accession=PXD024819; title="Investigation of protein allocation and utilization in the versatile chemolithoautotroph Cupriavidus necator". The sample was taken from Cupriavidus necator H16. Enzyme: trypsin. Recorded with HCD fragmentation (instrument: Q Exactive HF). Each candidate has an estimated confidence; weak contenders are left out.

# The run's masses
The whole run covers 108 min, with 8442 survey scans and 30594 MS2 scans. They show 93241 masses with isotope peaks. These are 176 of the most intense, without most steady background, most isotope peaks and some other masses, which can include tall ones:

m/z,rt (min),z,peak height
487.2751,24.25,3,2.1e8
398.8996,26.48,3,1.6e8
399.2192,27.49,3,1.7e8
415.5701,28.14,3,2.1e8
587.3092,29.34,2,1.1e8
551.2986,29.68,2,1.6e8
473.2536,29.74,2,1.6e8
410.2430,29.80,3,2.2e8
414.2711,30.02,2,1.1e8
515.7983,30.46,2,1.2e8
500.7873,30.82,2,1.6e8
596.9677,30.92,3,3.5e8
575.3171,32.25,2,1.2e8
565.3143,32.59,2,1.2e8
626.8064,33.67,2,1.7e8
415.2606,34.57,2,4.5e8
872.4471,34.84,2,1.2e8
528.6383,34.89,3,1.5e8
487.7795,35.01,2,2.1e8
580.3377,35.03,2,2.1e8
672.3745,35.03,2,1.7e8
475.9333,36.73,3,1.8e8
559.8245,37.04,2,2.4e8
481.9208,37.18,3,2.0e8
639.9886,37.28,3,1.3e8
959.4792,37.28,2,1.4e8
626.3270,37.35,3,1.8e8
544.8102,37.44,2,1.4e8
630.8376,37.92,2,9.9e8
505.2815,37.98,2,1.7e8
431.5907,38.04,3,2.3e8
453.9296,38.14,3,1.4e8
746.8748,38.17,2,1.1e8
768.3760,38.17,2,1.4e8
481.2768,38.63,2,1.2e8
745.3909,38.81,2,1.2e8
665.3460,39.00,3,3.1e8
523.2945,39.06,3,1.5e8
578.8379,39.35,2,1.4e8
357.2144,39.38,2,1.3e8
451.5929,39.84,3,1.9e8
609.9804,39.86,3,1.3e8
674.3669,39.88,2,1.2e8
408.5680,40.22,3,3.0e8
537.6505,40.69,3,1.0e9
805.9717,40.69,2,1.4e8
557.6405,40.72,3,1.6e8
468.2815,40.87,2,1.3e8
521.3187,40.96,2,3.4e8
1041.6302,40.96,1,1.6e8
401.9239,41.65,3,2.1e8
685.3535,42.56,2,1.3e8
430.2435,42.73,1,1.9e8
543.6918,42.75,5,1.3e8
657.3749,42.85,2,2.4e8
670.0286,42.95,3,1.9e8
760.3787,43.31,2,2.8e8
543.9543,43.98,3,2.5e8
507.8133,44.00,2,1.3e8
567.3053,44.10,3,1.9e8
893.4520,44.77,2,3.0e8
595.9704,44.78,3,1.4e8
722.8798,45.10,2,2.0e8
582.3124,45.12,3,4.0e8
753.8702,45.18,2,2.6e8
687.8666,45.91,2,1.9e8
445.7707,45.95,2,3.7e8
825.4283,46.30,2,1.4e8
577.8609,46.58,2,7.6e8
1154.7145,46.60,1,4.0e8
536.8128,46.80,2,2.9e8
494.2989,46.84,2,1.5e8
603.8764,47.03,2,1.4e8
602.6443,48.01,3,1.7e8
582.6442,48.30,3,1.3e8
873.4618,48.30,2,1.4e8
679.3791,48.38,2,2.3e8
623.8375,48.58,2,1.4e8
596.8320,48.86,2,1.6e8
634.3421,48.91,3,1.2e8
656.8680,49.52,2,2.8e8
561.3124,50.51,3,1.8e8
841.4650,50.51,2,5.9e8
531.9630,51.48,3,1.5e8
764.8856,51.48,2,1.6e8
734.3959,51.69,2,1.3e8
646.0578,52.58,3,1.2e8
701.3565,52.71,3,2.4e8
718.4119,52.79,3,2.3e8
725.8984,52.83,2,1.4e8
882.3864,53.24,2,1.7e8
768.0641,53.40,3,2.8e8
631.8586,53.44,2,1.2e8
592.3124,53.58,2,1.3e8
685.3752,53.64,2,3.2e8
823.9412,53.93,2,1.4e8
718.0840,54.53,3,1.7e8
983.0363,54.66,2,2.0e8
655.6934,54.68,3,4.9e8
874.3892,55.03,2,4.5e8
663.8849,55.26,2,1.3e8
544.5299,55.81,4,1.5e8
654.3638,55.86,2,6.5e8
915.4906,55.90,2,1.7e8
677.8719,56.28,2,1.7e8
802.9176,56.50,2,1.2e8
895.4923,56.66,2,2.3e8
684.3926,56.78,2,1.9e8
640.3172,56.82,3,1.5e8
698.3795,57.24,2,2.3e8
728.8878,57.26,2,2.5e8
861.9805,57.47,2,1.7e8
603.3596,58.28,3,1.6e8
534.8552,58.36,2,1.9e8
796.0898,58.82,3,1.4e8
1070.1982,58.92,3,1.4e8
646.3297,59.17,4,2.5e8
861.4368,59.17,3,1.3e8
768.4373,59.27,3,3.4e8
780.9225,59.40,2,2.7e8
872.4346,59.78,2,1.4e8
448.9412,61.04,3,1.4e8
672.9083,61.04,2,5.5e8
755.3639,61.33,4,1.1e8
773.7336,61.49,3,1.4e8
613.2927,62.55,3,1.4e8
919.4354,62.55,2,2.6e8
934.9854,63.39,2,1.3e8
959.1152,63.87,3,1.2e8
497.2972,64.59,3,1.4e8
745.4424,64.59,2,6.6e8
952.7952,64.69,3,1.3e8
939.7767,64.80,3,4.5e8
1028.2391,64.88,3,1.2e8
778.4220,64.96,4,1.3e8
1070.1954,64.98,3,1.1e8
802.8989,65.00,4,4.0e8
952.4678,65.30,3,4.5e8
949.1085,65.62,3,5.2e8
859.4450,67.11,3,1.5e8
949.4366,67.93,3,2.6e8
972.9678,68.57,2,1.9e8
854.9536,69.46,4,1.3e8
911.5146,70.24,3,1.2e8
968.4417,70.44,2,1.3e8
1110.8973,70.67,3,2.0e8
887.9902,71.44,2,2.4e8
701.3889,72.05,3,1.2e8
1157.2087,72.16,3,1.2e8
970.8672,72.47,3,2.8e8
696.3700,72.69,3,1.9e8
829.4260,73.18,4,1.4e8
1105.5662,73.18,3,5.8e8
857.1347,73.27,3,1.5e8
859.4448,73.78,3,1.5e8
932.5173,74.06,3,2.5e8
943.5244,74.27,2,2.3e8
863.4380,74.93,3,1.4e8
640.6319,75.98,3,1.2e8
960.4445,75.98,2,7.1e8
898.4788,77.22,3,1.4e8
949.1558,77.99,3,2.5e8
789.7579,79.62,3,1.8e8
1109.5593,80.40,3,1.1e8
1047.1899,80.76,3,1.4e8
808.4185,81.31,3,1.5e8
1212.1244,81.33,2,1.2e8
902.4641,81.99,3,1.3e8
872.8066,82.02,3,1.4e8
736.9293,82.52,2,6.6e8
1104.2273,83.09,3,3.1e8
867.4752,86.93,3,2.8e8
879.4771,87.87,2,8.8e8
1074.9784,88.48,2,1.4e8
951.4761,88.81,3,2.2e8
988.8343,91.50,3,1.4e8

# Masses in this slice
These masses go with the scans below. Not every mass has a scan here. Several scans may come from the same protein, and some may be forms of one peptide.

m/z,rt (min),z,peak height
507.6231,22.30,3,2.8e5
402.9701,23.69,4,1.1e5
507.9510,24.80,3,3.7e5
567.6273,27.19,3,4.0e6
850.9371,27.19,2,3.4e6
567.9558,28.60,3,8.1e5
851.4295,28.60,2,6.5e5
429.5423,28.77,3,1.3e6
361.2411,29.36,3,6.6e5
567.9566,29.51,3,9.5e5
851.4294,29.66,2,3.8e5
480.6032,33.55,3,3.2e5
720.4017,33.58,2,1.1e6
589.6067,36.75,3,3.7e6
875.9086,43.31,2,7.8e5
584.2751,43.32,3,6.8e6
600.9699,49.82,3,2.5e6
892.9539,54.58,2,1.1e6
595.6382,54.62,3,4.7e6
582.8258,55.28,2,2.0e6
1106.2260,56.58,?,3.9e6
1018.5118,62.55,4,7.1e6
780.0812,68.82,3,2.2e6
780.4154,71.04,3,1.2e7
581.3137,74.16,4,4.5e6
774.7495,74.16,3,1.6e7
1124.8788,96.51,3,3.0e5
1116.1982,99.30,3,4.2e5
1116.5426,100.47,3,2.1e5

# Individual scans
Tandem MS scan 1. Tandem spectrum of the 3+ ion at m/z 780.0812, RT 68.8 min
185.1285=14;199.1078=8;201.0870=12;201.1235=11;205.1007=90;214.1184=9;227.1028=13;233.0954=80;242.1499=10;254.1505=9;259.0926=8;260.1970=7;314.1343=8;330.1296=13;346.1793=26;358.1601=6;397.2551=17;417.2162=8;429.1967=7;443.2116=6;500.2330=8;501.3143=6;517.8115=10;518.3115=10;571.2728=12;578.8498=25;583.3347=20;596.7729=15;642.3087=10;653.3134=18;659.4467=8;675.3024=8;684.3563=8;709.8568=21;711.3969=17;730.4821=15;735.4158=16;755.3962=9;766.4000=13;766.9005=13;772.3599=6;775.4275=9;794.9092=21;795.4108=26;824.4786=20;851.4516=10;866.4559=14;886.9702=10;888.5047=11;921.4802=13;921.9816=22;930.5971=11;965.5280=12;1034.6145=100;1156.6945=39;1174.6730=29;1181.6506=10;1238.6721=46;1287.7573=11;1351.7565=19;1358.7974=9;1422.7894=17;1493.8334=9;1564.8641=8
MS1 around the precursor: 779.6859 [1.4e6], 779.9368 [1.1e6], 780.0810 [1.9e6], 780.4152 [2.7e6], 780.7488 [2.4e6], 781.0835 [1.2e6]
Peak labels:
185.1285 → internal LA
201.0870 → internal AE
205.1007 → a2
214.1184 → internal AAA
233.0954 → b2
242.1499 → internal LQ
259.0926 → internal EE
260.1970 → y2
330.1296 → internal AEE
346.1793 → b3
358.1601 → internal EEV
397.2551 → y3
417.2162 → b4
429.1967 → internal AEEV
443.2116 → internal LAEE
517.8115 → y8++
518.3115 → y8++ 13C
583.3347 → y4
675.3024 → b6
711.3969 → y5
775.4275 → internal PLLQWH
824.4786 → y6
1034.6145 → y8
1174.6730 → y10-CH4SO
1181.6506 → y9
1238.6721 → y10
1287.7573 → y11-CH4SO
1351.7565 → y11
1358.7974 → y12-CH4SO
1422.7894 → y12
1493.8334 → y13
1564.8641 → y14
Top hit: TMLAEEVAAALGM(ox)PLLQWHIK
How sure: confident, 99%
Source protein: MoxR family ATPase (H16_A1118, Q0KCL2)

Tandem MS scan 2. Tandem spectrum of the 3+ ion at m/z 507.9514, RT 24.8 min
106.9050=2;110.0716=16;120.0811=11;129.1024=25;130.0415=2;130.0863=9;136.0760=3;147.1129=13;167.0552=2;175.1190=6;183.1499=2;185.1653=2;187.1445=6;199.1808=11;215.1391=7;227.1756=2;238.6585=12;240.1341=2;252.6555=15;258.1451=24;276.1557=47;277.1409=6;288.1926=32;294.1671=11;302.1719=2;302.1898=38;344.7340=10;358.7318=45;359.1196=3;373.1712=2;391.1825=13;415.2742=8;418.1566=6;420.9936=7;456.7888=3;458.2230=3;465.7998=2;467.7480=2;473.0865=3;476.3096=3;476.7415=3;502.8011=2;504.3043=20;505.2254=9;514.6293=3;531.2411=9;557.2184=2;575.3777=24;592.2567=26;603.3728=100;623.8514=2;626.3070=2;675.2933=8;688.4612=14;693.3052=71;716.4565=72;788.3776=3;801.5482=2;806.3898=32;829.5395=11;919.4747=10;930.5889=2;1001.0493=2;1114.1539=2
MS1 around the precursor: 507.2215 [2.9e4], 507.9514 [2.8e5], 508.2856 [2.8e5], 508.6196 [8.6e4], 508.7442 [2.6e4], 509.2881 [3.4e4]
Peak labels:
110.0716 → Imm-H
129.1024 → y1-H2O
130.0863 → y1-NH3
147.1129 → y1
187.1445 → internal IT-CO
199.1808 → internal II-CO
215.1391 → internal IT
227.1756 → internal II
252.6555 → b4++
258.1451 → y2-H2O
276.1557 → y2
277.1409 → b2-NH3
294.1671 → b2
302.1719 → internal ITS
302.1898 → b5++
358.7318 → b6++
359.1196 → internal NN(deam)E
373.1712 → y3-H2O
391.1825 → y3
415.2742 → b7++
418.1566 → internal TSNN(deam)
456.7888 → b8-H2O++
465.7998 → b8++
476.3096 → a4
504.3043 → b4
505.2254 → y4
575.3777 → a5
592.2567 → y5
603.3728 → b5
623.8514 → b11++
675.2933 → y6-H2O
688.4612 → a6
693.3052 → y6
716.4565 → b6
788.3776 → y7-H2O
801.5482 → a7
806.3898 → y7
829.5395 → b7
919.4747 → y8
930.5889 → b8
Top hit: HRPLVIITSNN(deam)EK
How sure: confident, 98%
Source protein: MoxR family ATPase (H16_A1118, Q0KCL2)

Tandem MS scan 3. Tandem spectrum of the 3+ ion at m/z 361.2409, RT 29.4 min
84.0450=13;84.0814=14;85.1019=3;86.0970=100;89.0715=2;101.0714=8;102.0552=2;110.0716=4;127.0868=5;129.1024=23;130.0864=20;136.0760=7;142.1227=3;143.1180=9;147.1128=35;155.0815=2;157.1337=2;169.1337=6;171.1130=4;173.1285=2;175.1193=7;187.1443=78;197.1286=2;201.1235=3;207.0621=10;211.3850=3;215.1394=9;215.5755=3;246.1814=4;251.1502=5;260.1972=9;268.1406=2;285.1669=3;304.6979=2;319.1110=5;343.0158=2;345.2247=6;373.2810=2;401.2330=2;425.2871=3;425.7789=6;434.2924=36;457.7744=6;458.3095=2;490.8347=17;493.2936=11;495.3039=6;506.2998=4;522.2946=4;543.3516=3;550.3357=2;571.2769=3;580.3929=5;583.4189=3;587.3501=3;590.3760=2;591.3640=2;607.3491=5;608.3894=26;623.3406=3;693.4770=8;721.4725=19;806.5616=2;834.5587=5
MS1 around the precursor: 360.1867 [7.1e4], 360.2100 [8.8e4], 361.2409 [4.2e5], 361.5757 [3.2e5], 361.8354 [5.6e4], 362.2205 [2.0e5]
Peak labels:
84.0450 → Imm-Q-NH3
84.0814 → Imm-K-NH3
86.0970 → Imm-L/I
101.0714 → Imm-Q
129.1024 → y1-H2O
130.0864 → y1-NH3
147.1128 → y1
187.1443 → y3++
197.1286 → b2-H2O
215.1394 → b2
260.1972 → y2
285.1669 → internal QR
373.2810 → y3
425.7789 → y7-NH3++
434.2924 → y7++
490.8347 → y8++
495.3039 → internal LQRP
583.4189 → y5
Top hit: TLQRPLLIK
How sure: confident, 99%
Source protein: MoxR family ATPase (H16_A1118, Q0KCL2)

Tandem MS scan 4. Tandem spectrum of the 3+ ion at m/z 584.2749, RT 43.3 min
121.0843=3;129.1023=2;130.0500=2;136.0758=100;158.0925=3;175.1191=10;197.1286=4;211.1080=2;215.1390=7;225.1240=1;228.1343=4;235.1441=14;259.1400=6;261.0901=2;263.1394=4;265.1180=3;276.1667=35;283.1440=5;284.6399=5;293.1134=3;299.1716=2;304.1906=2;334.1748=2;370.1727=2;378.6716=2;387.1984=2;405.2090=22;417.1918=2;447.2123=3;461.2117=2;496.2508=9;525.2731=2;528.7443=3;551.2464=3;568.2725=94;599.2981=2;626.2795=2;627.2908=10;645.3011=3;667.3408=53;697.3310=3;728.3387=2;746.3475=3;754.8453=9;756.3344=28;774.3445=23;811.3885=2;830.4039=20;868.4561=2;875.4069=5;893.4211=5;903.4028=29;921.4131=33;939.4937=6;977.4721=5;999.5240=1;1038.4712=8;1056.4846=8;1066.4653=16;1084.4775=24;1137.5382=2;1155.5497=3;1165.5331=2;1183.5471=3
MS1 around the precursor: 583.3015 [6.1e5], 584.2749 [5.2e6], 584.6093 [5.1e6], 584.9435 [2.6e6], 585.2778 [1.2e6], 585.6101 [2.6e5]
Peak labels:
136.0758 → Imm-Y
158.0925 → y1-NH3
175.1191 → y1
215.1390 → a2
225.1240 → b2-H2O
235.1441 → internal YV-CO
259.1400 → y2-NH3
261.0901 → internal ME
263.1394 → internal YV
265.1180 → internal YE-CO
276.1667 → y2
284.6399 → y4++
293.1134 → internal YE
334.1748 → y5++
378.6716 → b6-H2O++
387.1984 → y3-H2O
405.2090 → y3
417.1918 → internal RME
461.2117 → b7++
496.2508 → b4-H2O
551.2464 → y4-NH3
568.2725 → y4
627.2908 → b5-H2O
645.3011 → b5
667.3408 → y5
697.3310 → y10++
746.3475 → a6
754.8453 → y11++
756.3344 → b6-H2O
774.3445 → b6
811.3885 → y12++
830.4039 → y6
893.4211 → a7
903.4028 → b7-H2O
921.4131 → b7
977.4721 → y7
1056.4846 → a8
1066.4653 → b8-H2O
1084.4775 → b8
1155.5497 → a9
1165.5331 → b9-H2O
1183.5471 → b9
Top hit: ELDRMEFYVYETR
How sure: confident, 99%
Source protein: MoxR family ATPase (H16_A1118, Q0KCL2)

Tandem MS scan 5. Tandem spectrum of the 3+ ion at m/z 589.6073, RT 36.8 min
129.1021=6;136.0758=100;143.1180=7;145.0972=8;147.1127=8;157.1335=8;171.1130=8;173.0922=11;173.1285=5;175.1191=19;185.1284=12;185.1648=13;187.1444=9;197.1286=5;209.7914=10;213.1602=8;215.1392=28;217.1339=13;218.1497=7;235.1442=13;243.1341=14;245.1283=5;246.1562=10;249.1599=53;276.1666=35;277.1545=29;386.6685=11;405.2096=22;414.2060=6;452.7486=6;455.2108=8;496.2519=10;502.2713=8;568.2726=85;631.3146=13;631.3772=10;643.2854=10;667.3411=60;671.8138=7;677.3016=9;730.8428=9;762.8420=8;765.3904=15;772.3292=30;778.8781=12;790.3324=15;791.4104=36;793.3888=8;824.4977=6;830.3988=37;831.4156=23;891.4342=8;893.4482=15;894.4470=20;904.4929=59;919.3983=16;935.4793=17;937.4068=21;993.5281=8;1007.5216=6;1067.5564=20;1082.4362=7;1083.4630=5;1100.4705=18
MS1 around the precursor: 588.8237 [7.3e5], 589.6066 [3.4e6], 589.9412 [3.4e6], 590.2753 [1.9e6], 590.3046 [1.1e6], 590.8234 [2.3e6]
Against scan 4, this peptide measures about 16.00 Da heavier. The peaks in common include scan 4's y1, y2, y3, y4, y5 and y6. Shifted by that mass, divided by the ion's charge: that scan's b6 to 790.3324, b7 to 937.4068, b8 to 1100.4705, y11++ to 762.8420.
Peak labels:
136.0758 → Imm-Y
175.1191 → y1
215.1392 → a2
243.1341 → b2
276.1666 → y2
386.6685 → b6-H2O++
405.2096 → y3
496.2519 → b4-H2O
568.2726 → y4
643.2854 → b5-H2O
667.3411 → y5
730.8428 → y11-CH4SO++
762.8420 → y11++
772.3292 → b6-H2O
790.3324 → b6
830.3988 → y6
919.3983 → b7-H2O
937.4068 → b7
1100.4705 → b8
Top hit: ELDRM(ox)EFYVYETR
How sure: confident, 99%
Source protein: MoxR family ATPase (H16_A1118, Q0KCL2)

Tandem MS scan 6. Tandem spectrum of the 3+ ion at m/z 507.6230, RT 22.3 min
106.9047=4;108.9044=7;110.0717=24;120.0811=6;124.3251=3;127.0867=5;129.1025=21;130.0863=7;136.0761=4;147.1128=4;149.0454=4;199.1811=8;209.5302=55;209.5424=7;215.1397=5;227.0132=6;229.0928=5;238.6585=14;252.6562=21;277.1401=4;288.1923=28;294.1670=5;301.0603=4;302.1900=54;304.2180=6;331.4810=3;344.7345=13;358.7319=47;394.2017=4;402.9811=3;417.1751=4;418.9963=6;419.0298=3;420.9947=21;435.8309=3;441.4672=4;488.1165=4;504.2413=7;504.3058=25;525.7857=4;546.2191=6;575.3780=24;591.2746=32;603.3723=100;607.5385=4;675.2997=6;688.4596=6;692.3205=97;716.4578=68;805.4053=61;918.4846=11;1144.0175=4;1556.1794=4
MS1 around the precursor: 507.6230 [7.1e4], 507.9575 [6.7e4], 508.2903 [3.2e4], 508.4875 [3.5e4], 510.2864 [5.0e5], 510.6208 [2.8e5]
Against scan 2, this peptide measures about 0.99 Da lighter. The peaks in common include that scan's b2, b4, b4++, b5, b5++, b6, b6++ and y1. Shifted by that mass: that scan's y4 to 504.2413, y5 to 591.2746, y6 to 692.3205, y7 to 805.4053, y8 to 918.4846.
Peak labels:
110.0717 → Imm-H
129.1025 → y1-H2O
130.0863 → y1-NH3
147.1128 → y1
215.1397 → internal IT
229.0928 → internal NN
252.6562 → b4++
277.1401 → b2-NH3
294.1670 → b2
302.1900 → b5++
358.7319 → b6++
394.2017 → y7-H2O++
417.1751 → internal TSNN
504.2413 → y4
504.3058 → b4
575.3780 → a5
591.2746 → y5
603.3723 → b5
675.2997 → y6-NH3
688.4596 → a6
692.3205 → y6
716.4578 → b6
805.4053 → y7
918.4846 → y8
Top hit: HRPLVIITSNNEK
How sure: confident, 99%
Source protein: MoxR family ATPase (H16_A1118, Q0KCL2)

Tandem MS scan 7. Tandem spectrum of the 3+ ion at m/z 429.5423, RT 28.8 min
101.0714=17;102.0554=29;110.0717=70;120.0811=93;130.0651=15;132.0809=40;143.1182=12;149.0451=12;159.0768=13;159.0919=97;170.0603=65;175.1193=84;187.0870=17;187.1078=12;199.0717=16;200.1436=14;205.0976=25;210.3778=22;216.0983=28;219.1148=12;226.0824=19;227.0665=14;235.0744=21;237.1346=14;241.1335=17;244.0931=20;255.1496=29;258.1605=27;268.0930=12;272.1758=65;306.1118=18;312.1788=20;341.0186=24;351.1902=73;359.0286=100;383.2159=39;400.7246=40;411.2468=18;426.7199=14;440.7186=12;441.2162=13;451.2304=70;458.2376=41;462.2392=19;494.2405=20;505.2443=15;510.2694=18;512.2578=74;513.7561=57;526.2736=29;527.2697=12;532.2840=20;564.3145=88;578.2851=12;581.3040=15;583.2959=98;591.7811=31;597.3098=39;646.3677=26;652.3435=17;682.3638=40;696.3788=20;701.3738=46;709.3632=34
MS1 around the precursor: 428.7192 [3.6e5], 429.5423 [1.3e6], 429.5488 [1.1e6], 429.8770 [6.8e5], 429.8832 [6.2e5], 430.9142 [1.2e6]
Peak labels:
101.0714 → Imm-Q
102.0554 → Imm-E
110.0717 → Imm-H
120.0811 → Imm-F
175.1193 → y1
216.0983 → a2
226.0824 → b2-H2O
227.0665 → b2-NH3
244.0931 → b2
351.1902 → y5++
400.7246 → y6++
451.2304 → y3
458.2376 → y7++
513.7561 → y8-NH3++
564.3145 → y4
701.3738 → y5
Top hit: NEQDVHLFER
How sure: confident, 99%
Source protein: MoxR family ATPase (H16_A1118, Q0KCL2)
Probable co-eluting peptide: WIASM(ox)VAEAHR, 3+, precursor 429.55. Ions: y2 312.1788, y3 383.2159, y4 512.2578, y5 583.2959, y6 682.3638

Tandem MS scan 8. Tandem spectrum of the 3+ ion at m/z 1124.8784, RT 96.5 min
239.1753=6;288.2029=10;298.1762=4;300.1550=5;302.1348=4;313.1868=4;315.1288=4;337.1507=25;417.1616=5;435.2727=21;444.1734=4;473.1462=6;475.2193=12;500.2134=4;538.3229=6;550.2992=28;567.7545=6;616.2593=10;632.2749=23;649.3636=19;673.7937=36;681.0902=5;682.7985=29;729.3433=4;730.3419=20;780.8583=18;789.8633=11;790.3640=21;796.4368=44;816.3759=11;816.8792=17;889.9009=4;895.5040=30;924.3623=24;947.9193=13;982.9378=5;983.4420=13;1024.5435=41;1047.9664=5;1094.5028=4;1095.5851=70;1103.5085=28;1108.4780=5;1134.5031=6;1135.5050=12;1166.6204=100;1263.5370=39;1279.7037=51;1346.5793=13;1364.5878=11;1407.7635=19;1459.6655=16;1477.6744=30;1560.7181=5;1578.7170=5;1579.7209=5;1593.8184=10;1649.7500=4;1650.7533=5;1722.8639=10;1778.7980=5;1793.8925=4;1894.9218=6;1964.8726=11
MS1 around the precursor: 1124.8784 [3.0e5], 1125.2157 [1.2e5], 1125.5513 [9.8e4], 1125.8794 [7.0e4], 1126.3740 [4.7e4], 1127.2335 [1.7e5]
Peak labels:
288.2029 → y2
300.1550 → internal AEV
302.1348 → internal TAE
313.1868 → internal AQL
315.1288 → internal DAQ
417.1616 → internal TAED
435.2727 → y3
444.1734 → internal EDAQ
550.2992 → y4
649.3636 → y5
790.3640 → b15++
796.4368 → y6
816.8792 → b16-H2O++
895.5040 → y7
947.9193 → b18++
983.4420 → b19++
1024.5435 → y8
1095.5851 → y9
1135.5050 → b11
1166.6204 → y10
1279.7037 → y11
1407.7635 → y12
1579.7209 → b15
1593.8184 → y14
1650.7533 → b16
1722.8639 → y15
1793.8925 → y16
Top hit: (fo)-C(cam)GNGGISHNPLETITAEDAQLAAEVFVDFLR
How sure: unlikely, 30%
Other candidates: C(cam)GNGGIS(fo)HNPLETITAEDAQLAAEVFVDFLR (unlikely, 20%); another sequence or form (possible, 50%)
The fragments leave the site open.
Source protein: Acetylornithine deacetylase/Succinyl-diaminopimelate desuccinylase or related deacylase (H16_A1465, Q0KBM1), if the peptide is right

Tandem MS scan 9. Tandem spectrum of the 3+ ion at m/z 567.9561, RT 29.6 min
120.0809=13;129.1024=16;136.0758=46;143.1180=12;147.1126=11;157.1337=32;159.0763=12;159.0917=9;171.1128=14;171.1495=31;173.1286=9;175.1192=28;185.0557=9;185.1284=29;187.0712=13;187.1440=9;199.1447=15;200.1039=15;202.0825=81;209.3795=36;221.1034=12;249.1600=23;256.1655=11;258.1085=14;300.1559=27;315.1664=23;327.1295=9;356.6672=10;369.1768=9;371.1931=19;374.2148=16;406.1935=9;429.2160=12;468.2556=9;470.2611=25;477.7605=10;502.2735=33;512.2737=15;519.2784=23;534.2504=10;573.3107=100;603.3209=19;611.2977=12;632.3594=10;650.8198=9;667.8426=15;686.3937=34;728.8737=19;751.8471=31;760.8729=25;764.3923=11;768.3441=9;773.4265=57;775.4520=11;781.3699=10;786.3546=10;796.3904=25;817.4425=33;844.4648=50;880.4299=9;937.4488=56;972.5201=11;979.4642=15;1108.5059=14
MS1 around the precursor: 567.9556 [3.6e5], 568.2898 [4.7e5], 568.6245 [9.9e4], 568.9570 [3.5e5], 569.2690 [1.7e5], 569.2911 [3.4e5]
Peak labels:
175.1192 → y1
185.0557 → b2-NH3
202.0825 → b2
258.1085 → internal AN(deam)A
300.1559 → internal IAN(deam)
315.1664 → b3
369.1768 → b4-NH3
371.1931 → internal IAN(deam)A
374.2148 → y3
477.7605 → y9-H2O++
502.2735 → y4
573.3107 → y5
686.3937 → y6
773.4265 → y7
844.4648 → y8
972.5201 → y9
Top hit: SNIAN(deam)ASAQASIAQQAR
How sure: probable, 90%
Source protein: MoxR family ATPase (H16_A1118, Q0KCL2)

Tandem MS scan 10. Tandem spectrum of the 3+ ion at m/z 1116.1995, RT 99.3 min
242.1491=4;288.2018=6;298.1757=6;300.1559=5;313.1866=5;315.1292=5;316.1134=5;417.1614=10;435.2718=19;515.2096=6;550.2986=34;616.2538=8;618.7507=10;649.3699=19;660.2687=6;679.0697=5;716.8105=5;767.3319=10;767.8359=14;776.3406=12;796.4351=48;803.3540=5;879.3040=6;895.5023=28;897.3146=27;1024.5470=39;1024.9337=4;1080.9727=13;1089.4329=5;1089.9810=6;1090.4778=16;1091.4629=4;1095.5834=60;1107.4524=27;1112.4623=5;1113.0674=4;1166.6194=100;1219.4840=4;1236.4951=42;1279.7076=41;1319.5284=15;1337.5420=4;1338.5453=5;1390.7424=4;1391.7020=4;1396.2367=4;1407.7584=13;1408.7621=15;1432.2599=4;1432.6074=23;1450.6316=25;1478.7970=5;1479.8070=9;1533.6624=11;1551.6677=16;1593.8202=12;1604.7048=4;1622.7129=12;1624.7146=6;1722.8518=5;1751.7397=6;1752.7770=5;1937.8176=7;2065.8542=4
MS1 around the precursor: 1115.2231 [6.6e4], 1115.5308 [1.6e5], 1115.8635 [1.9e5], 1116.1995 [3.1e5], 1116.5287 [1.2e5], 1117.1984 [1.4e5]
Peak labels:
242.1491 → internal QL
288.2018 → y2
300.1559 → internal AEV
313.1866 → internal AQL
315.1292 → internal DAQ
316.1134 → internal AED
417.1614 → internal TAED
435.2718 → y3
550.2986 → y4
649.3699 → y5
796.4351 → y6
895.5023 → y7
1024.5470 → y8
1091.4629 → b11-H2O
1095.5834 → y9
1166.6194 → y10
1279.7076 → y11
1390.7424 → y12-NH3
1407.7584 → y12
1408.7621 → y12 13C
1478.7970 → y13
1593.8202 → y14
1624.7146 → b16
1722.8518 → y15
Top hit: C(cam)GN(deam)GGISHN(deam)PLETITAEDAQLAAEVFVDFLR
How sure: likely, 70%
Other candidates: another sequence or form (unlikely, 30%)
Source protein: Acetylornithine deacetylase/Succinyl-diaminopimelate desuccinylase or related deacylase (H16_A1465, Q0KBM1), if the peptide is right

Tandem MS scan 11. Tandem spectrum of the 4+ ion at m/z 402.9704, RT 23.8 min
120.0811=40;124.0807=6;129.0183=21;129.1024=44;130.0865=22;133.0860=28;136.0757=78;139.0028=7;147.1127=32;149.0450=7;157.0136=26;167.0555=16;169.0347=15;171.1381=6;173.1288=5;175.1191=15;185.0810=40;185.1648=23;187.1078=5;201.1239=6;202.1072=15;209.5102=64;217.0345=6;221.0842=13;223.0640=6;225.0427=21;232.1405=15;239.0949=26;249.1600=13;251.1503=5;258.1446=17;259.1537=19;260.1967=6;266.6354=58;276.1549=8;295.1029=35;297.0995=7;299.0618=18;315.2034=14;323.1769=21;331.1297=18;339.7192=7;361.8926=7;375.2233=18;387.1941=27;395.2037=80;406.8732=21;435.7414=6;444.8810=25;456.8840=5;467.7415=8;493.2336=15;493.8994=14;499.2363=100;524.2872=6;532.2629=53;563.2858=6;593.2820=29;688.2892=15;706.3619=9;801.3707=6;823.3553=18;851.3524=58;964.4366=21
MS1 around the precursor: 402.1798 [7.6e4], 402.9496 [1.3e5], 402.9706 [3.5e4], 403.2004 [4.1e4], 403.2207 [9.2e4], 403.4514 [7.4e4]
Peak labels: no assignments
Top hit: no reliable match

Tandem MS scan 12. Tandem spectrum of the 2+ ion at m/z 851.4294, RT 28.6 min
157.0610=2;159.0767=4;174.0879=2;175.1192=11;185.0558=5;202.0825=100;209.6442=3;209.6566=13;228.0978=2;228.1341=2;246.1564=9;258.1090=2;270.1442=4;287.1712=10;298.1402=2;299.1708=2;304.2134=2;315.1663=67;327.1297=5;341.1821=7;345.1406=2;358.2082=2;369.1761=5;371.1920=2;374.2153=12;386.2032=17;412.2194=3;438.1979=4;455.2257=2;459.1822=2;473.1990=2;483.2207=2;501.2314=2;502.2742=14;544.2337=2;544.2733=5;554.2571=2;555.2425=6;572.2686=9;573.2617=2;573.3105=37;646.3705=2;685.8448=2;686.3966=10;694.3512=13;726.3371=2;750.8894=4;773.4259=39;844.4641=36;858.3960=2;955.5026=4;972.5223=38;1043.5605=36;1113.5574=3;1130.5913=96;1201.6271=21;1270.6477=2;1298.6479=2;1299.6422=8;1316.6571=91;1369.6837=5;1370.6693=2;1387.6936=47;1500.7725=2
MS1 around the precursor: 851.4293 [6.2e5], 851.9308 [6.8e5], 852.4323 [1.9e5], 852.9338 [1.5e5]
The same neutral mass as scan 9, at another charge. Recurring here: scan 9's y1, y3, y4, y5, y6, y7, y8 and y9.
Peak labels:
159.0767 → internal AS
174.0879 → a2
175.1192 → y1
185.0558 → b2-NH3
202.0825 → b2
228.1341 → internal NI
246.1564 → y2
258.1090 → internal AN(deam)A
287.1712 → a3
298.1402 → b3-NH3
299.1708 → internal NIA
315.1663 → b3
345.1406 → internal AN(deam)AS
358.2082 → a4
369.1761 → b4-NH3
371.1920 → internal IAN(deam)A
374.2153 → y3
386.2032 → b4
483.2207 → b5-H2O
501.2314 → b5
502.2742 → y4
544.2733 → a6
554.2571 → b6-H2O
555.2425 → b6-NH3
572.2686 → b6
573.3105 → y5
686.3966 → y6
694.3512 → y14++
750.8894 → y15++
773.4259 → y7
844.4641 → y8
858.3960 → b9
955.5026 → y9-NH3
972.5223 → y9
1043.5605 → y10
1113.5574 → y11-NH3
1130.5913 → y11
1201.6271 → y12
1298.6479 → y13-H2O
1316.6571 → y13
1369.6837 → y14-H2O
1370.6693 → y14-NH3
1387.6936 → y14
1500.7725 → y15
Top hit: SNIAN(deam)ASAQASIAQQAR
How sure: confident, 99%
Source protein: MoxR family ATPase (H16_A1118, Q0KCL2)

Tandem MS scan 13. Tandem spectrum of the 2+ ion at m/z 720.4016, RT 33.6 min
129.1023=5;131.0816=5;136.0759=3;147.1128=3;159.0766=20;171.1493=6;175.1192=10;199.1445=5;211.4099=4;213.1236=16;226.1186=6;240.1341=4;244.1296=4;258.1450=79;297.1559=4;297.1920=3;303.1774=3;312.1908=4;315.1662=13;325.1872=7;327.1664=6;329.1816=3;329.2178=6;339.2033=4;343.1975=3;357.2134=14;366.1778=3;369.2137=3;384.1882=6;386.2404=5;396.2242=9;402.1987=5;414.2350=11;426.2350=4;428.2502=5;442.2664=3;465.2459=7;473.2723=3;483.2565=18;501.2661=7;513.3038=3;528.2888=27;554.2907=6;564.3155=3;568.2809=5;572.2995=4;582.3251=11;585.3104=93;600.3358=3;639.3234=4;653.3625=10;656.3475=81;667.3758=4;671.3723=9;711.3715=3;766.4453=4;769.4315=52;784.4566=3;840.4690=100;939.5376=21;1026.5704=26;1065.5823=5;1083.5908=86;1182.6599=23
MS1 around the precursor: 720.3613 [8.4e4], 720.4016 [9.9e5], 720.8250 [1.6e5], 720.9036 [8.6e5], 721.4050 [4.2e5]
Peak labels:
131.0816 → a2
159.0766 → b2
171.1493 → internal VV-CO
175.1192 → y1
199.1445 → internal VV
226.1186 → internal PQ
240.1341 → b3-H2O
244.1296 → internal VGS
258.1450 → b3
303.1774 → y2
315.1662 → internal GSVA
329.2178 → a4
339.2033 → b4-H2O
343.1975 → internal VVGS
357.2134 → b4
386.2404 → a5
396.2242 → b5-H2O
414.2350 → b5
473.2723 → a6
483.2565 → b6-H2O
501.2661 → b6
528.2888 → y4
568.2809 → y5-NH3
582.3251 → b7-H2O
585.3104 → y5
600.3358 → b7
639.3234 → y6-NH3
653.3625 → b8-H2O
656.3475 → y6
671.3723 → b8
766.4453 → b9-H2O
769.4315 → y7
784.4566 → b9
840.4690 → y8
939.5376 → y9
1026.5704 → y10
1065.5823 → y11-H2O
1083.5908 → y11
1182.6599 → y12
Top hit: SAVVGSVAIAGPQQR
How sure: confident, 99%
Source protein: Transcriptional regulator, IclR-family (H16_B0140, Q0K4X8)

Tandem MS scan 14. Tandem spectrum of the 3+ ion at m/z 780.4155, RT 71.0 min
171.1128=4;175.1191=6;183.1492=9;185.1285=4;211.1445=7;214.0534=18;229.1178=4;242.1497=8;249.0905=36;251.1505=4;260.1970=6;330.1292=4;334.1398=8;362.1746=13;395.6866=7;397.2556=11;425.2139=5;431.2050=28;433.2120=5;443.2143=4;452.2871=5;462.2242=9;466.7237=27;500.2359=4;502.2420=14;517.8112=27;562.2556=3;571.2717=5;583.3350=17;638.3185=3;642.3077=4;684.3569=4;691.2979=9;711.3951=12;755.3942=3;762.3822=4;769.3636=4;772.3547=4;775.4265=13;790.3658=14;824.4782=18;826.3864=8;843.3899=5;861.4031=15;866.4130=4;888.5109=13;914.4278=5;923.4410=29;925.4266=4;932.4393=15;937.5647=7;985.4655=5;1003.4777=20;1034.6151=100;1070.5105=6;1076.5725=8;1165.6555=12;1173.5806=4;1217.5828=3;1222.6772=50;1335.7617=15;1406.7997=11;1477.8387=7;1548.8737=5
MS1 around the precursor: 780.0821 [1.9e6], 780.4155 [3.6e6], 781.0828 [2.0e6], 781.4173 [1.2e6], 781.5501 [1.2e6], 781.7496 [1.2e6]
Peak labels:
171.1128 → internal VA
183.1492 → internal PL-CO
185.1285 → internal LA
211.1445 → internal PL
229.1178 → internal EV
242.1497 → internal LQ
249.0905 → b2
251.1505 → internal HI
260.1970 → y2
330.1292 → internal AEE
362.1746 → b3
397.2556 → y3
433.2120 → b4
443.2143 → internal LAEE
452.2871 → internal PLLQ
517.8112 → y8++
562.2556 → b5
583.3350 → y4
691.2979 → b6
711.3951 → y5
772.3547 → b7-H2O
775.4265 → internal PLLQWH
790.3658 → b7
824.4782 → y6
843.3899 → b8-H2O
861.4031 → b8
914.4278 → b9-H2O
932.4393 → b9
937.5647 → y7
985.4655 → b10-H2O
1003.4777 → b10
1034.6151 → y8
1165.6555 → y9
1173.5806 → b12
1222.6772 → y10
1335.7617 → y11
1406.7997 → y12
1477.8387 → y13
1548.8737 → y14
Top hit: TM(ox)LAEEVAAALGMPLLQWHIK via the M+1 peak
How sure: confident, 99%
Source protein: MoxR family ATPase (H16_A1118, Q0KCL2)

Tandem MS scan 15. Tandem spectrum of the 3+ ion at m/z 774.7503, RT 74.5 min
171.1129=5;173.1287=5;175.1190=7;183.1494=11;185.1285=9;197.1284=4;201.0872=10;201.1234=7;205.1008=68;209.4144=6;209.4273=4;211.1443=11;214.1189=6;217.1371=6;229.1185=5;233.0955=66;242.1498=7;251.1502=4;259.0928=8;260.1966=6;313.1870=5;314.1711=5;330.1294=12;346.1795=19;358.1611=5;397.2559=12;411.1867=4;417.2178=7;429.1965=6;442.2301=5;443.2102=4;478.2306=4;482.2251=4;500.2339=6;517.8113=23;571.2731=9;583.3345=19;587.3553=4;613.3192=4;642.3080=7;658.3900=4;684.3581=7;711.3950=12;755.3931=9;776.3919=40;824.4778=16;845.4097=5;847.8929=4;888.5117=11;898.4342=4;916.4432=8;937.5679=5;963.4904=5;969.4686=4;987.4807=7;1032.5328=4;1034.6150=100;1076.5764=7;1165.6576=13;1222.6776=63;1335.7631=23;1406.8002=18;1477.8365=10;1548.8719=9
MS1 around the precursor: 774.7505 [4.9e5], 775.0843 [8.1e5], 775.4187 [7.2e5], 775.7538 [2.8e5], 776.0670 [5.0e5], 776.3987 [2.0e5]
Against scan 1, the neutral mass is about 15.99 Da lighter. Shared peaks include that scan's b4, y2, y3, y4, y5, y6, y8 and y8++. Shifted by that mass: scan 1's y9 to 1165.6576, y10 to 1222.6776, y11 to 1335.7631, y12 to 1406.8002, y13 to 1477.8365.
Peak labels:
171.1129 → internal VA
183.1494 → internal PL-CO
185.1285 → internal LA
201.0872 → internal AE
201.1234 → internal EV-CO
205.1008 → a2
211.1443 → internal PL
214.1189 → internal AAA
229.1185 → internal EV
233.0955 → b2
242.1498 → internal LQ
251.1502 → internal HI
259.0928 → internal EE
260.1966 → y2
313.1870 → internal VAAA
314.1711 → internal LAE
330.1294 → internal AEE
346.1795 → b3
358.1611 → internal EEV
397.2559 → y3
417.2178 → b4
429.1965 → internal AEEV
517.8113 → y8++
583.3345 → y4
711.3950 → y5
824.4778 → y6
845.4097 → b8
898.4342 → b9-H2O
916.4432 → b9
937.5679 → y7
969.4686 → b10-H2O
987.4807 → b10
1034.6150 → y8
1165.6576 → y9
1222.6776 → y10
1335.7631 → y11
1406.8002 → y12
1477.8365 → y13
1548.8719 → y14
Top hit: TMLAEEVAAALGMPLLQWHIK
How sure: confident, 99%
Source protein: MoxR family ATPase (H16_A1118, Q0KCL2)

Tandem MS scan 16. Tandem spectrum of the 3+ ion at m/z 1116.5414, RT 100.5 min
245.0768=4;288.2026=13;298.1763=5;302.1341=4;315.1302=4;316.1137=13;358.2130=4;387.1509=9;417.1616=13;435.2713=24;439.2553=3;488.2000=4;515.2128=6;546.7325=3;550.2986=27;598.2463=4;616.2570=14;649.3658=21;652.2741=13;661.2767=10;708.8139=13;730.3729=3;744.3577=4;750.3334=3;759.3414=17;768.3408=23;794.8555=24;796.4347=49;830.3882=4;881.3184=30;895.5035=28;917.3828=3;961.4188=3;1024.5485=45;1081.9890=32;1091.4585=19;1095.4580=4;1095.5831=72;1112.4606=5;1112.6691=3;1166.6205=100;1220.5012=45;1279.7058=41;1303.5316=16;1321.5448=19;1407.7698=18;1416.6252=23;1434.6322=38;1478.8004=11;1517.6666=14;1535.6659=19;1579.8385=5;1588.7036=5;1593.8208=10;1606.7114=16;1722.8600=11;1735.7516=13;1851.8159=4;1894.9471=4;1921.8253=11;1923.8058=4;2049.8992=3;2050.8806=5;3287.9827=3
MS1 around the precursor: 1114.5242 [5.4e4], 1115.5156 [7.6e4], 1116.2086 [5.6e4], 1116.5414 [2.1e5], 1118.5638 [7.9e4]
Peak labels:
245.0768 → internal ED
288.2026 → y2
302.1341 → internal TAE
315.1302 → internal DAQ
316.1137 → internal AED
387.1509 → internal AEDA
417.1616 → internal TAED
435.2713 → y3
550.2986 → y4
649.3658 → y5
661.2767 → b13-NH3++
768.3408 → b15-NH3++
796.4347 → y6
881.3184 → b9-NH3
895.5035 → y7
961.4188 → b19-NH3++
1024.5485 → y8
1081.9890 → b21-NH3++
1091.4585 → b11-NH3
1095.5831 → y9
1166.6205 → y10
1220.5012 → b12-NH3
1279.7058 → y11
1321.5448 → b13-NH3
1407.7698 → y12
1434.6322 → b14-NH3
1478.8004 → y13
1535.6659 → b15-NH3
1593.8208 → y14
1606.7114 → b16-NH3
1722.8600 → y15
1735.7516 → b17-NH3
1894.9471 → y17
1921.8253 → b19-NH3
2049.8992 → b20-NH3
Top hit: C(cam)GN(deam)GGISHNPLETITAEDAQLAAEVFVDFLR via the M+2 peak
How sure: likely, 80%
Other candidates: C(cam)GNGGISHN(deam)PLETITAEDAQLAAEVFVDFLR via the M+2 peak (unlikely, 10%)
Source protein: Acetylornithine deacetylase/Succinyl-diaminopimelate desuccinylase or related deacylase (H16_A1465, Q0KBM1)

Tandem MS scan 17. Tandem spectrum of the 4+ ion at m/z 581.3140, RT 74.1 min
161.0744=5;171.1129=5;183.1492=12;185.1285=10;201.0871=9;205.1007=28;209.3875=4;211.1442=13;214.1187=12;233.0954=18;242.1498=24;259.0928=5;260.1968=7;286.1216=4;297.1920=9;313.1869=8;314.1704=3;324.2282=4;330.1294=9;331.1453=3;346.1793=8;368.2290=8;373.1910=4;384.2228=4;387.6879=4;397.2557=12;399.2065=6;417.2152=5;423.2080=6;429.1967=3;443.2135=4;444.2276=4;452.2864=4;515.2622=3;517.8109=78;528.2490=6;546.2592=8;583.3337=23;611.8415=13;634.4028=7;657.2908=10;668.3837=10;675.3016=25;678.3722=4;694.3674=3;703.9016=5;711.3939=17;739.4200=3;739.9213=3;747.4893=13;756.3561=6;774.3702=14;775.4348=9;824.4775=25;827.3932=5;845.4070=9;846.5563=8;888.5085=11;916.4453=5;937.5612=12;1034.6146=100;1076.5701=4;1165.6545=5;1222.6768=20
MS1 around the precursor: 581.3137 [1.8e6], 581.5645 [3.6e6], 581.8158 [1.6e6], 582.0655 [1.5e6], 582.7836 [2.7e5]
The same neutral mass as scan 15, in a different charge state and at about the same time. The peaks in common include scan 15's y4, y5, y6, y7, y8, y8++, y9 and y10.
Peak labels:
171.1129 → internal VA
183.1492 → internal PL-CO
185.1285 → internal LA
201.0871 → internal AE
205.1007 → a2
211.1442 → internal PL
214.1187 → internal AAA
233.0954 → b2
242.1498 → internal LQ
259.0928 → internal EE
260.1968 → y2
286.1216 → internal GMP
313.1869 → internal VAAA
314.1704 → internal LAE
324.2282 → internal PLL
330.1294 → internal AEE
346.1793 → b3
373.1910 → internal ALGM
397.2557 → y3
399.2065 → b4-H2O
417.2152 → b4
429.1967 → internal AEEV
443.2135 → internal LAEE
452.2864 → internal PLLQ
517.8109 → y8++
528.2490 → b5-H2O
546.2592 → b5
583.3337 → y4
611.8415 → y10++
657.2908 → b6-H2O
668.3837 → y11++
675.3016 → b6
694.3674 → y5-NH3
703.9016 → y12++
711.3939 → y5
739.4200 → y13++
739.9213 → y13++ 13C
756.3561 → b7-H2O
774.3702 → b7
824.4775 → y6
827.3932 → b8-H2O
845.4070 → b8
916.4453 → b9
937.5612 → y7
1034.6146 → y8
1165.6545 → y9
1222.6768 → y10
Top hit: TMLAEEVAAALGMPLLQWHIK
How sure: confident, 99%
Source protein: MoxR family ATPase (H16_A1118, Q0KCL2)

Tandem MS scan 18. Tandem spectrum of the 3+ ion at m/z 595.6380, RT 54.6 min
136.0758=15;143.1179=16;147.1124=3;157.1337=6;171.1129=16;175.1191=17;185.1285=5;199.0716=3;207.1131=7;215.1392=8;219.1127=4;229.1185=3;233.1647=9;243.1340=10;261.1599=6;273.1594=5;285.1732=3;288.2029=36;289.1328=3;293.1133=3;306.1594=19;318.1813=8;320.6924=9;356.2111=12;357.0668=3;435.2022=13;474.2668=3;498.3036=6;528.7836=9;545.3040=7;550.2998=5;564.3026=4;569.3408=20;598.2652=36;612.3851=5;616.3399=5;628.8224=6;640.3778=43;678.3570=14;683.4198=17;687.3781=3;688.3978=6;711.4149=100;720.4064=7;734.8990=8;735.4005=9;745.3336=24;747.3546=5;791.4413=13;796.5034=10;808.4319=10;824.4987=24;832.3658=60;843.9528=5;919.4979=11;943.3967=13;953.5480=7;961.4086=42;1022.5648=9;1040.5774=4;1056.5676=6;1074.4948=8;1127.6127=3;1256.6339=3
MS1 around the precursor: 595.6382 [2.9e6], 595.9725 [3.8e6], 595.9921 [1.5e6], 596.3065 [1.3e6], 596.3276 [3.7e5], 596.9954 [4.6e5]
Peak labels:
136.0758 → Imm-Y
157.1337 → internal AL-CO
175.1191 → y1
185.1285 → internal AL
215.1392 → internal EL-CO
243.1340 → internal EL
285.1732 → b5++
289.1328 → y2-NH3
293.1133 → internal YE
306.1594 → y2
320.6924 → b6++
356.2111 → b7++
435.2022 → y3
498.3036 → b4
569.3408 → b5
598.2652 → y4
612.3851 → a6
640.3778 → b6
683.4198 → a7
711.4149 → b7
745.3336 → y5
796.5034 → a8
824.4987 → b8
832.3658 → y6
943.3967 → y7-H2O
953.5480 → b9
961.4086 → y7
1022.5648 → b10-H2O
1040.5774 → b10
1074.4948 → y8
Top hit: RELVAAALESFYEMR
How sure: confident, 99%
Source protein: MoxR family ATPase (H16_A1118, Q0KCL2)
Probable co-eluting peptide: VAFLVEAHQAGIFDIR, 3+, precursor 595.99. Ions: b2 171.1129, y2 288.2029, b3 318.1813, y4 550.2998, y6 720.4064, y7 791.4413, y8 919.4979, y11 1256.6339

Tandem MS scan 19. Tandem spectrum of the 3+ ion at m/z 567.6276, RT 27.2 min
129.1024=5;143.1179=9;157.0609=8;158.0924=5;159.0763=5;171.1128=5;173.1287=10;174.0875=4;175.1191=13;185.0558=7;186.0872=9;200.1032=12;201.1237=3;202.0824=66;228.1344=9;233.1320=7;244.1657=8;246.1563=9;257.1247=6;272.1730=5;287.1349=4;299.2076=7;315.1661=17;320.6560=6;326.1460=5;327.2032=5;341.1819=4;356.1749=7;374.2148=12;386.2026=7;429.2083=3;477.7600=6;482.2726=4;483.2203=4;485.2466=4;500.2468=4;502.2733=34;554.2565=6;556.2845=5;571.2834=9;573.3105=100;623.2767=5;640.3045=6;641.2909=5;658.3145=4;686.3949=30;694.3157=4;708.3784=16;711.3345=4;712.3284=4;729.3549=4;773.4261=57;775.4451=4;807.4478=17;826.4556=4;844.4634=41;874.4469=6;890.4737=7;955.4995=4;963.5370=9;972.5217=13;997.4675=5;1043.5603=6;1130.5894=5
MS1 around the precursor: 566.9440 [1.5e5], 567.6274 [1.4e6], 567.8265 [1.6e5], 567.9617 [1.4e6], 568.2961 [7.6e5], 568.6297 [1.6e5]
Relative to scan 12, this peptide measures about 0.98 Da lighter. The peaks in common include that scan's y4, y5, y6, y7, y8, y9, y10 and y11. Moved by the same mass: scan 12's b5 to 500.2468, b6 to 571.2834.
Peak labels:
158.0924 → y1-NH3
159.0763 → internal AS
173.1287 → internal SI-CO
174.0875 → a2
175.1191 → y1
185.0558 → b2-NH3
186.0872 → internal AN
200.1032 → internal AQ
201.1237 → internal SI
202.0824 → b2
228.1344 → internal NI
246.1563 → y2
257.1247 → internal QQ
287.1349 → internal SAQ
315.1661 → b3
374.2148 → y3
386.2026 → b4
477.7600 → y9-H2O++
483.2203 → b5-NH3
485.2466 → y4-NH3
500.2468 → b5
502.2733 → y4
554.2565 → b6-NH3
556.2845 → y5-NH3
571.2834 → b6
573.3105 → y5
640.3045 → b7-H2O
641.2909 → b7-NH3
658.3145 → b7
686.3949 → y6
712.3284 → b8-NH3
729.3549 → b8
773.4261 → y7
826.4556 → y8-H2O
844.4634 → y8
955.4995 → y9-NH3
972.5217 → y9
997.4675 → b11-H2O
1043.5603 → y10
1130.5894 → y11
Top hit: SNIANASAQASIAQQAR
How sure: confident, 99%
Source protein: MoxR family ATPase (H16_A1118, Q0KCL2)

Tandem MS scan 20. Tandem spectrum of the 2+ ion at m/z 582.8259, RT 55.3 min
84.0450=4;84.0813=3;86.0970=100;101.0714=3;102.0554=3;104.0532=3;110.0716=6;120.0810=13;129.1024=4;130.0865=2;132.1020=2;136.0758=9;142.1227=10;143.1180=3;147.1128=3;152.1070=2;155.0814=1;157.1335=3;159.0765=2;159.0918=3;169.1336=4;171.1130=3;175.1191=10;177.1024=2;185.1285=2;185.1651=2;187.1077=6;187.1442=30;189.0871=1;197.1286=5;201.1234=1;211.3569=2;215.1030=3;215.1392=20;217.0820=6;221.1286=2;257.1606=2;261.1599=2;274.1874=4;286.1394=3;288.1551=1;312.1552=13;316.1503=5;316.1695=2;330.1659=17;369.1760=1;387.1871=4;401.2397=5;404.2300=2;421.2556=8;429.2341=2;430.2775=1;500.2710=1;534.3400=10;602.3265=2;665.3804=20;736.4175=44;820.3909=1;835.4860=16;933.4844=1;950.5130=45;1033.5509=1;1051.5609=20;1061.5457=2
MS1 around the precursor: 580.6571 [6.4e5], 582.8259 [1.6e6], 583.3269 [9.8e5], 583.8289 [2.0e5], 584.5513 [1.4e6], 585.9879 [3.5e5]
Peak labels:
86.0970 → Imm-L/I
104.0532 → Imm-M
120.0810 → Imm-F
143.1180 → internal VA-CO
171.1130 → internal VA
175.1191 → y1
187.1077 → internal DV-CO
187.1442 → a2
189.0871 → internal TD-CO
197.1286 → b2-H2O
215.1030 → internal DV
215.1392 → b2
217.0820 → internal TD
257.1606 → y2-NH3
261.1599 → internal LF
274.1874 → y2
286.1394 → internal DVA
312.1552 → b3-H2O
316.1503 → internal TDV
316.1695 → internal AML
330.1659 → b3
387.1871 → internal TDVA
401.2397 → a4
404.2300 → y3-NH3
421.2556 → y3
429.2341 → b4
500.2710 → b5
534.3400 → y4
665.3804 → y5
736.4175 → y6
835.4860 → y7
933.4844 → y8-NH3
950.5130 → y8
1033.5509 → y9-H2O
1051.5609 → y9
Top hit: ITDVAMLFVR
How sure: confident, 99%
Source protein: Acetylornithine deacetylase/Succinyl-diaminopimelate desuccinylase or related deacylase (H16_A1465, Q0KBM1)

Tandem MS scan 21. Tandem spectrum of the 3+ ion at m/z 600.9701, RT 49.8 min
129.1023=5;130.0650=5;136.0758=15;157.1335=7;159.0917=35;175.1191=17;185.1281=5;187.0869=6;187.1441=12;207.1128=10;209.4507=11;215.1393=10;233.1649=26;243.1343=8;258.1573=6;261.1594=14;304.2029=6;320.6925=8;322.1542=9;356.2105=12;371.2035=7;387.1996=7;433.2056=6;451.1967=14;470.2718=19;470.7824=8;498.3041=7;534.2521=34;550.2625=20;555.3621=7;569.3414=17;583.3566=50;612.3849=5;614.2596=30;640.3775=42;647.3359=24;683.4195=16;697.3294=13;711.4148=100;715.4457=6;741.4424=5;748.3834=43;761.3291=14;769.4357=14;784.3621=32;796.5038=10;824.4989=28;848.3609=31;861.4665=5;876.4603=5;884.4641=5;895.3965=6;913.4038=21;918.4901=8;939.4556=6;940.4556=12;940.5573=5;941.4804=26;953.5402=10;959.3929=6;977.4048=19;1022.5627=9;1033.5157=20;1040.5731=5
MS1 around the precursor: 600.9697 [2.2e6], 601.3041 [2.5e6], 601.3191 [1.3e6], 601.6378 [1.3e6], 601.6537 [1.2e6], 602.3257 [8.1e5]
Against scan 18, this peptide measures about 16.00 Da heavier. Shared peaks include scan 18's b6, b6++, b7, b7++, b8, b9, b10 and y1. Moved by the same mass: scan 18's y2 to 322.1542, y3 to 451.1967, y4 to 614.2596, y5 to 761.3291, y6 to 848.3609.
Peak labels:
136.0758 → Imm-Y
157.1335 → internal AL-CO
175.1191 → y1
185.1281 → internal AL
215.1393 → internal EL-CO
243.1343 → internal EL
258.1573 → a2
320.6925 → b6++
322.1542 → y2
356.2105 → b7++
387.1996 → y3-CH4SO
451.1967 → y3
498.3041 → b4
550.2625 → y4-CH4SO
569.3414 → b5
612.3849 → a6
614.2596 → y4
640.3775 → b6
683.4195 → a7
697.3294 → y5-CH4SO
711.4148 → b7
761.3291 → y5
784.3621 → y6-CH4SO
796.5038 → a8
824.4989 → b8
848.3609 → y6
913.4038 → y7-CH4SO
953.5402 → b9
959.3929 → y7-H2O
977.4048 → y7
1022.5627 → b10-H2O
1040.5731 → b10
Top hit: RELVAAALESFYEM(ox)R
How sure: confident, 99%
Source protein: MoxR family ATPase (H16_A1118, Q0KCL2)

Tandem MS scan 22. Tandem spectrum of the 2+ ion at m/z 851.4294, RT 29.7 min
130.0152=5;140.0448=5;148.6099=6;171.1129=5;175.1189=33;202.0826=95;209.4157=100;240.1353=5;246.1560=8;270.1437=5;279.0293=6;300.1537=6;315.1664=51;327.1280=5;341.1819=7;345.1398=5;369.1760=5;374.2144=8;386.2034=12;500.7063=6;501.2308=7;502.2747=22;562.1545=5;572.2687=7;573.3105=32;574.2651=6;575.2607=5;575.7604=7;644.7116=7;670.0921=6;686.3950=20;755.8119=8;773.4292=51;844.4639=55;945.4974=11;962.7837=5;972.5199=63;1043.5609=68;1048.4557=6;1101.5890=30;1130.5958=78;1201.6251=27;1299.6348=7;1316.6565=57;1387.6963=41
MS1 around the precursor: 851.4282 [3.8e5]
Same precursor as scan 12. Recurring here: that scan's y7, y8, y9, y10, y11, y12, y13 and y14.
Peak labels:
175.1189 → y1
202.0826 → b2
246.1560 → y2
300.1537 → internal IAN(deam)
315.1664 → b3
345.1398 → internal AN(deam)AS
369.1760 → b4-NH3
374.2144 → y3
386.2034 → b4
501.2308 → b5
502.2747 → y4
572.2687 → b6
573.3105 → y5
686.3950 → y6
773.4292 → y7
844.4639 → y8
972.5199 → y9
1043.5609 → y10
1130.5958 → y11
1201.6251 → y12
1299.6348 → y13-NH3
1316.6565 → y13
1387.6963 → y14
Top hit: SNIAN(deam)ASAQASIAQQAR
How sure: confident, 99%
Source protein: MoxR family ATPase (H16_A1118, Q0KCL2)

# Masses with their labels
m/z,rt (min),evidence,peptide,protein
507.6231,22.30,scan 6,HRPLVIITSNNEK,MoxR family ATPase (Q0KCL2)
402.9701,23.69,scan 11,unassigned,-
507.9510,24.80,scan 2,HRPLVIITSNN(deam)EK,MoxR family ATPase (Q0KCL2)
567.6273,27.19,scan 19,SNIANASAQASIAQQAR,MoxR family ATPase (Q0KCL2)
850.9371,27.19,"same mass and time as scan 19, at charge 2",SNIANASAQASIAQQAR,MoxR family ATPase (Q0KCL2)
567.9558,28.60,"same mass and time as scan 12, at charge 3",SNIAN(deam)ASAQASIAQQAR,MoxR family ATPase (Q0KCL2)
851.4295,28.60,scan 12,SNIAN(deam)ASAQASIAQQAR,MoxR family ATPase (Q0KCL2)
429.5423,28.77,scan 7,NEQDVHLFER,MoxR family ATPase (Q0KCL2)
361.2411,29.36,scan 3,TLQRPLLIK,MoxR family ATPase (Q0KCL2)
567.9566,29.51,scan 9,SNIAN(deam)ASAQASIAQQAR,MoxR family ATPase (Q0KCL2)
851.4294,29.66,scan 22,SNIAN(deam)ASAQASIAQQAR,MoxR family ATPase (Q0KCL2)
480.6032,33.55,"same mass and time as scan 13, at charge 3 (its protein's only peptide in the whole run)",SAVVGSVAIAGPQQR,"Transcriptional regulator, IclR-family (Q0K4X8) (rests on one peptide)"
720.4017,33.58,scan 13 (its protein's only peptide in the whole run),SAVVGSVAIAGPQQR,"Transcriptional regulator, IclR-family (Q0K4X8) (rests on one peptide)"
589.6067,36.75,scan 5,ELDRM(ox)EFYVYETR,MoxR family ATPase (Q0KCL2)
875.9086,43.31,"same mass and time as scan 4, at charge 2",ELDRMEFYVYETR,MoxR family ATPase (Q0KCL2)
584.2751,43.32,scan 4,ELDRMEFYVYETR,MoxR family ATPase (Q0KCL2)
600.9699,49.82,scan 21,RELVAAALESFYEM(ox)R,MoxR family ATPase (Q0KCL2)
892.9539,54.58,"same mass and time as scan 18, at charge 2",RELVAAALESFYEMR,MoxR family ATPase (Q0KCL2)
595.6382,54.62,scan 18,RELVAAALESFYEMR,MoxR family ATPase (Q0KCL2)
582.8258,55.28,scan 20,ITDVAMLFVR,Acetylornithine deacetylase/Succinyl-diaminopimelate desuccinylase or related deacylase (Q0KBM1)
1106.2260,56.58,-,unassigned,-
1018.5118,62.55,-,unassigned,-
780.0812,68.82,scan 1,TMLAEEVAAALGM(ox)PLLQWHIK,MoxR family ATPase (Q0KCL2)
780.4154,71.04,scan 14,TM(ox)LAEEVAAALGMPLLQWHIK via the M+1 peak,MoxR family ATPase (Q0KCL2)
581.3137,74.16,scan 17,TMLAEEVAAALGMPLLQWHIK,MoxR family ATPase (Q0KCL2)
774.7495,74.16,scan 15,TMLAEEVAAALGMPLLQWHIK,MoxR family ATPase (Q0KCL2)
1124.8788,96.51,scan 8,(fo)-C(cam)GNGGISHNPLETITAEDAQLAAEVFVDFLR (only a guess),"Acetylornithine deacetylase/Succinyl-diaminopimelate desuccinylase or related deacylase (Q0KBM1), if the peptide is right"
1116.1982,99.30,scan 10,C(cam)GN(deam)GGISHN(deam)PLETITAEDAQLAAEVFVDFLR (uncertain),"Acetylornithine deacetylase/Succinyl-diaminopimelate desuccinylase or related deacylase (Q0KBM1), if the peptide is right"
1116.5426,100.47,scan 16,C(cam)GN(deam)GGISHNPLETITAEDAQLAAEVFVDFLR via the M+2 peak (uncertain),Acetylornithine deacetylase/Succinyl-diaminopimelate desuccinylase or related deacylase (Q0KBM1)

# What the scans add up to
- Scans 1, 2, 3, 4, 5, 6, 7, 9, 12, 14, 15, 17, 18, 19, 21 and 22: 7 peptides of MoxR family ATPase (H16_A1118, Q0KCL2). These scans cover residues 2-18, 40-48, 56-76, 147-159, 166-178, 214-228 and 278-287 of its 296 residues.
- Scans 16 and 20: 2 peptides of Acetylornithine deacetylase/Succinyl-diaminopimelate desuccinylase or related deacylase (H16_A1465, Q0KBM1). These scans cover residues 374-414 of its 420 residues. Scans 8 and 10 may belong here too.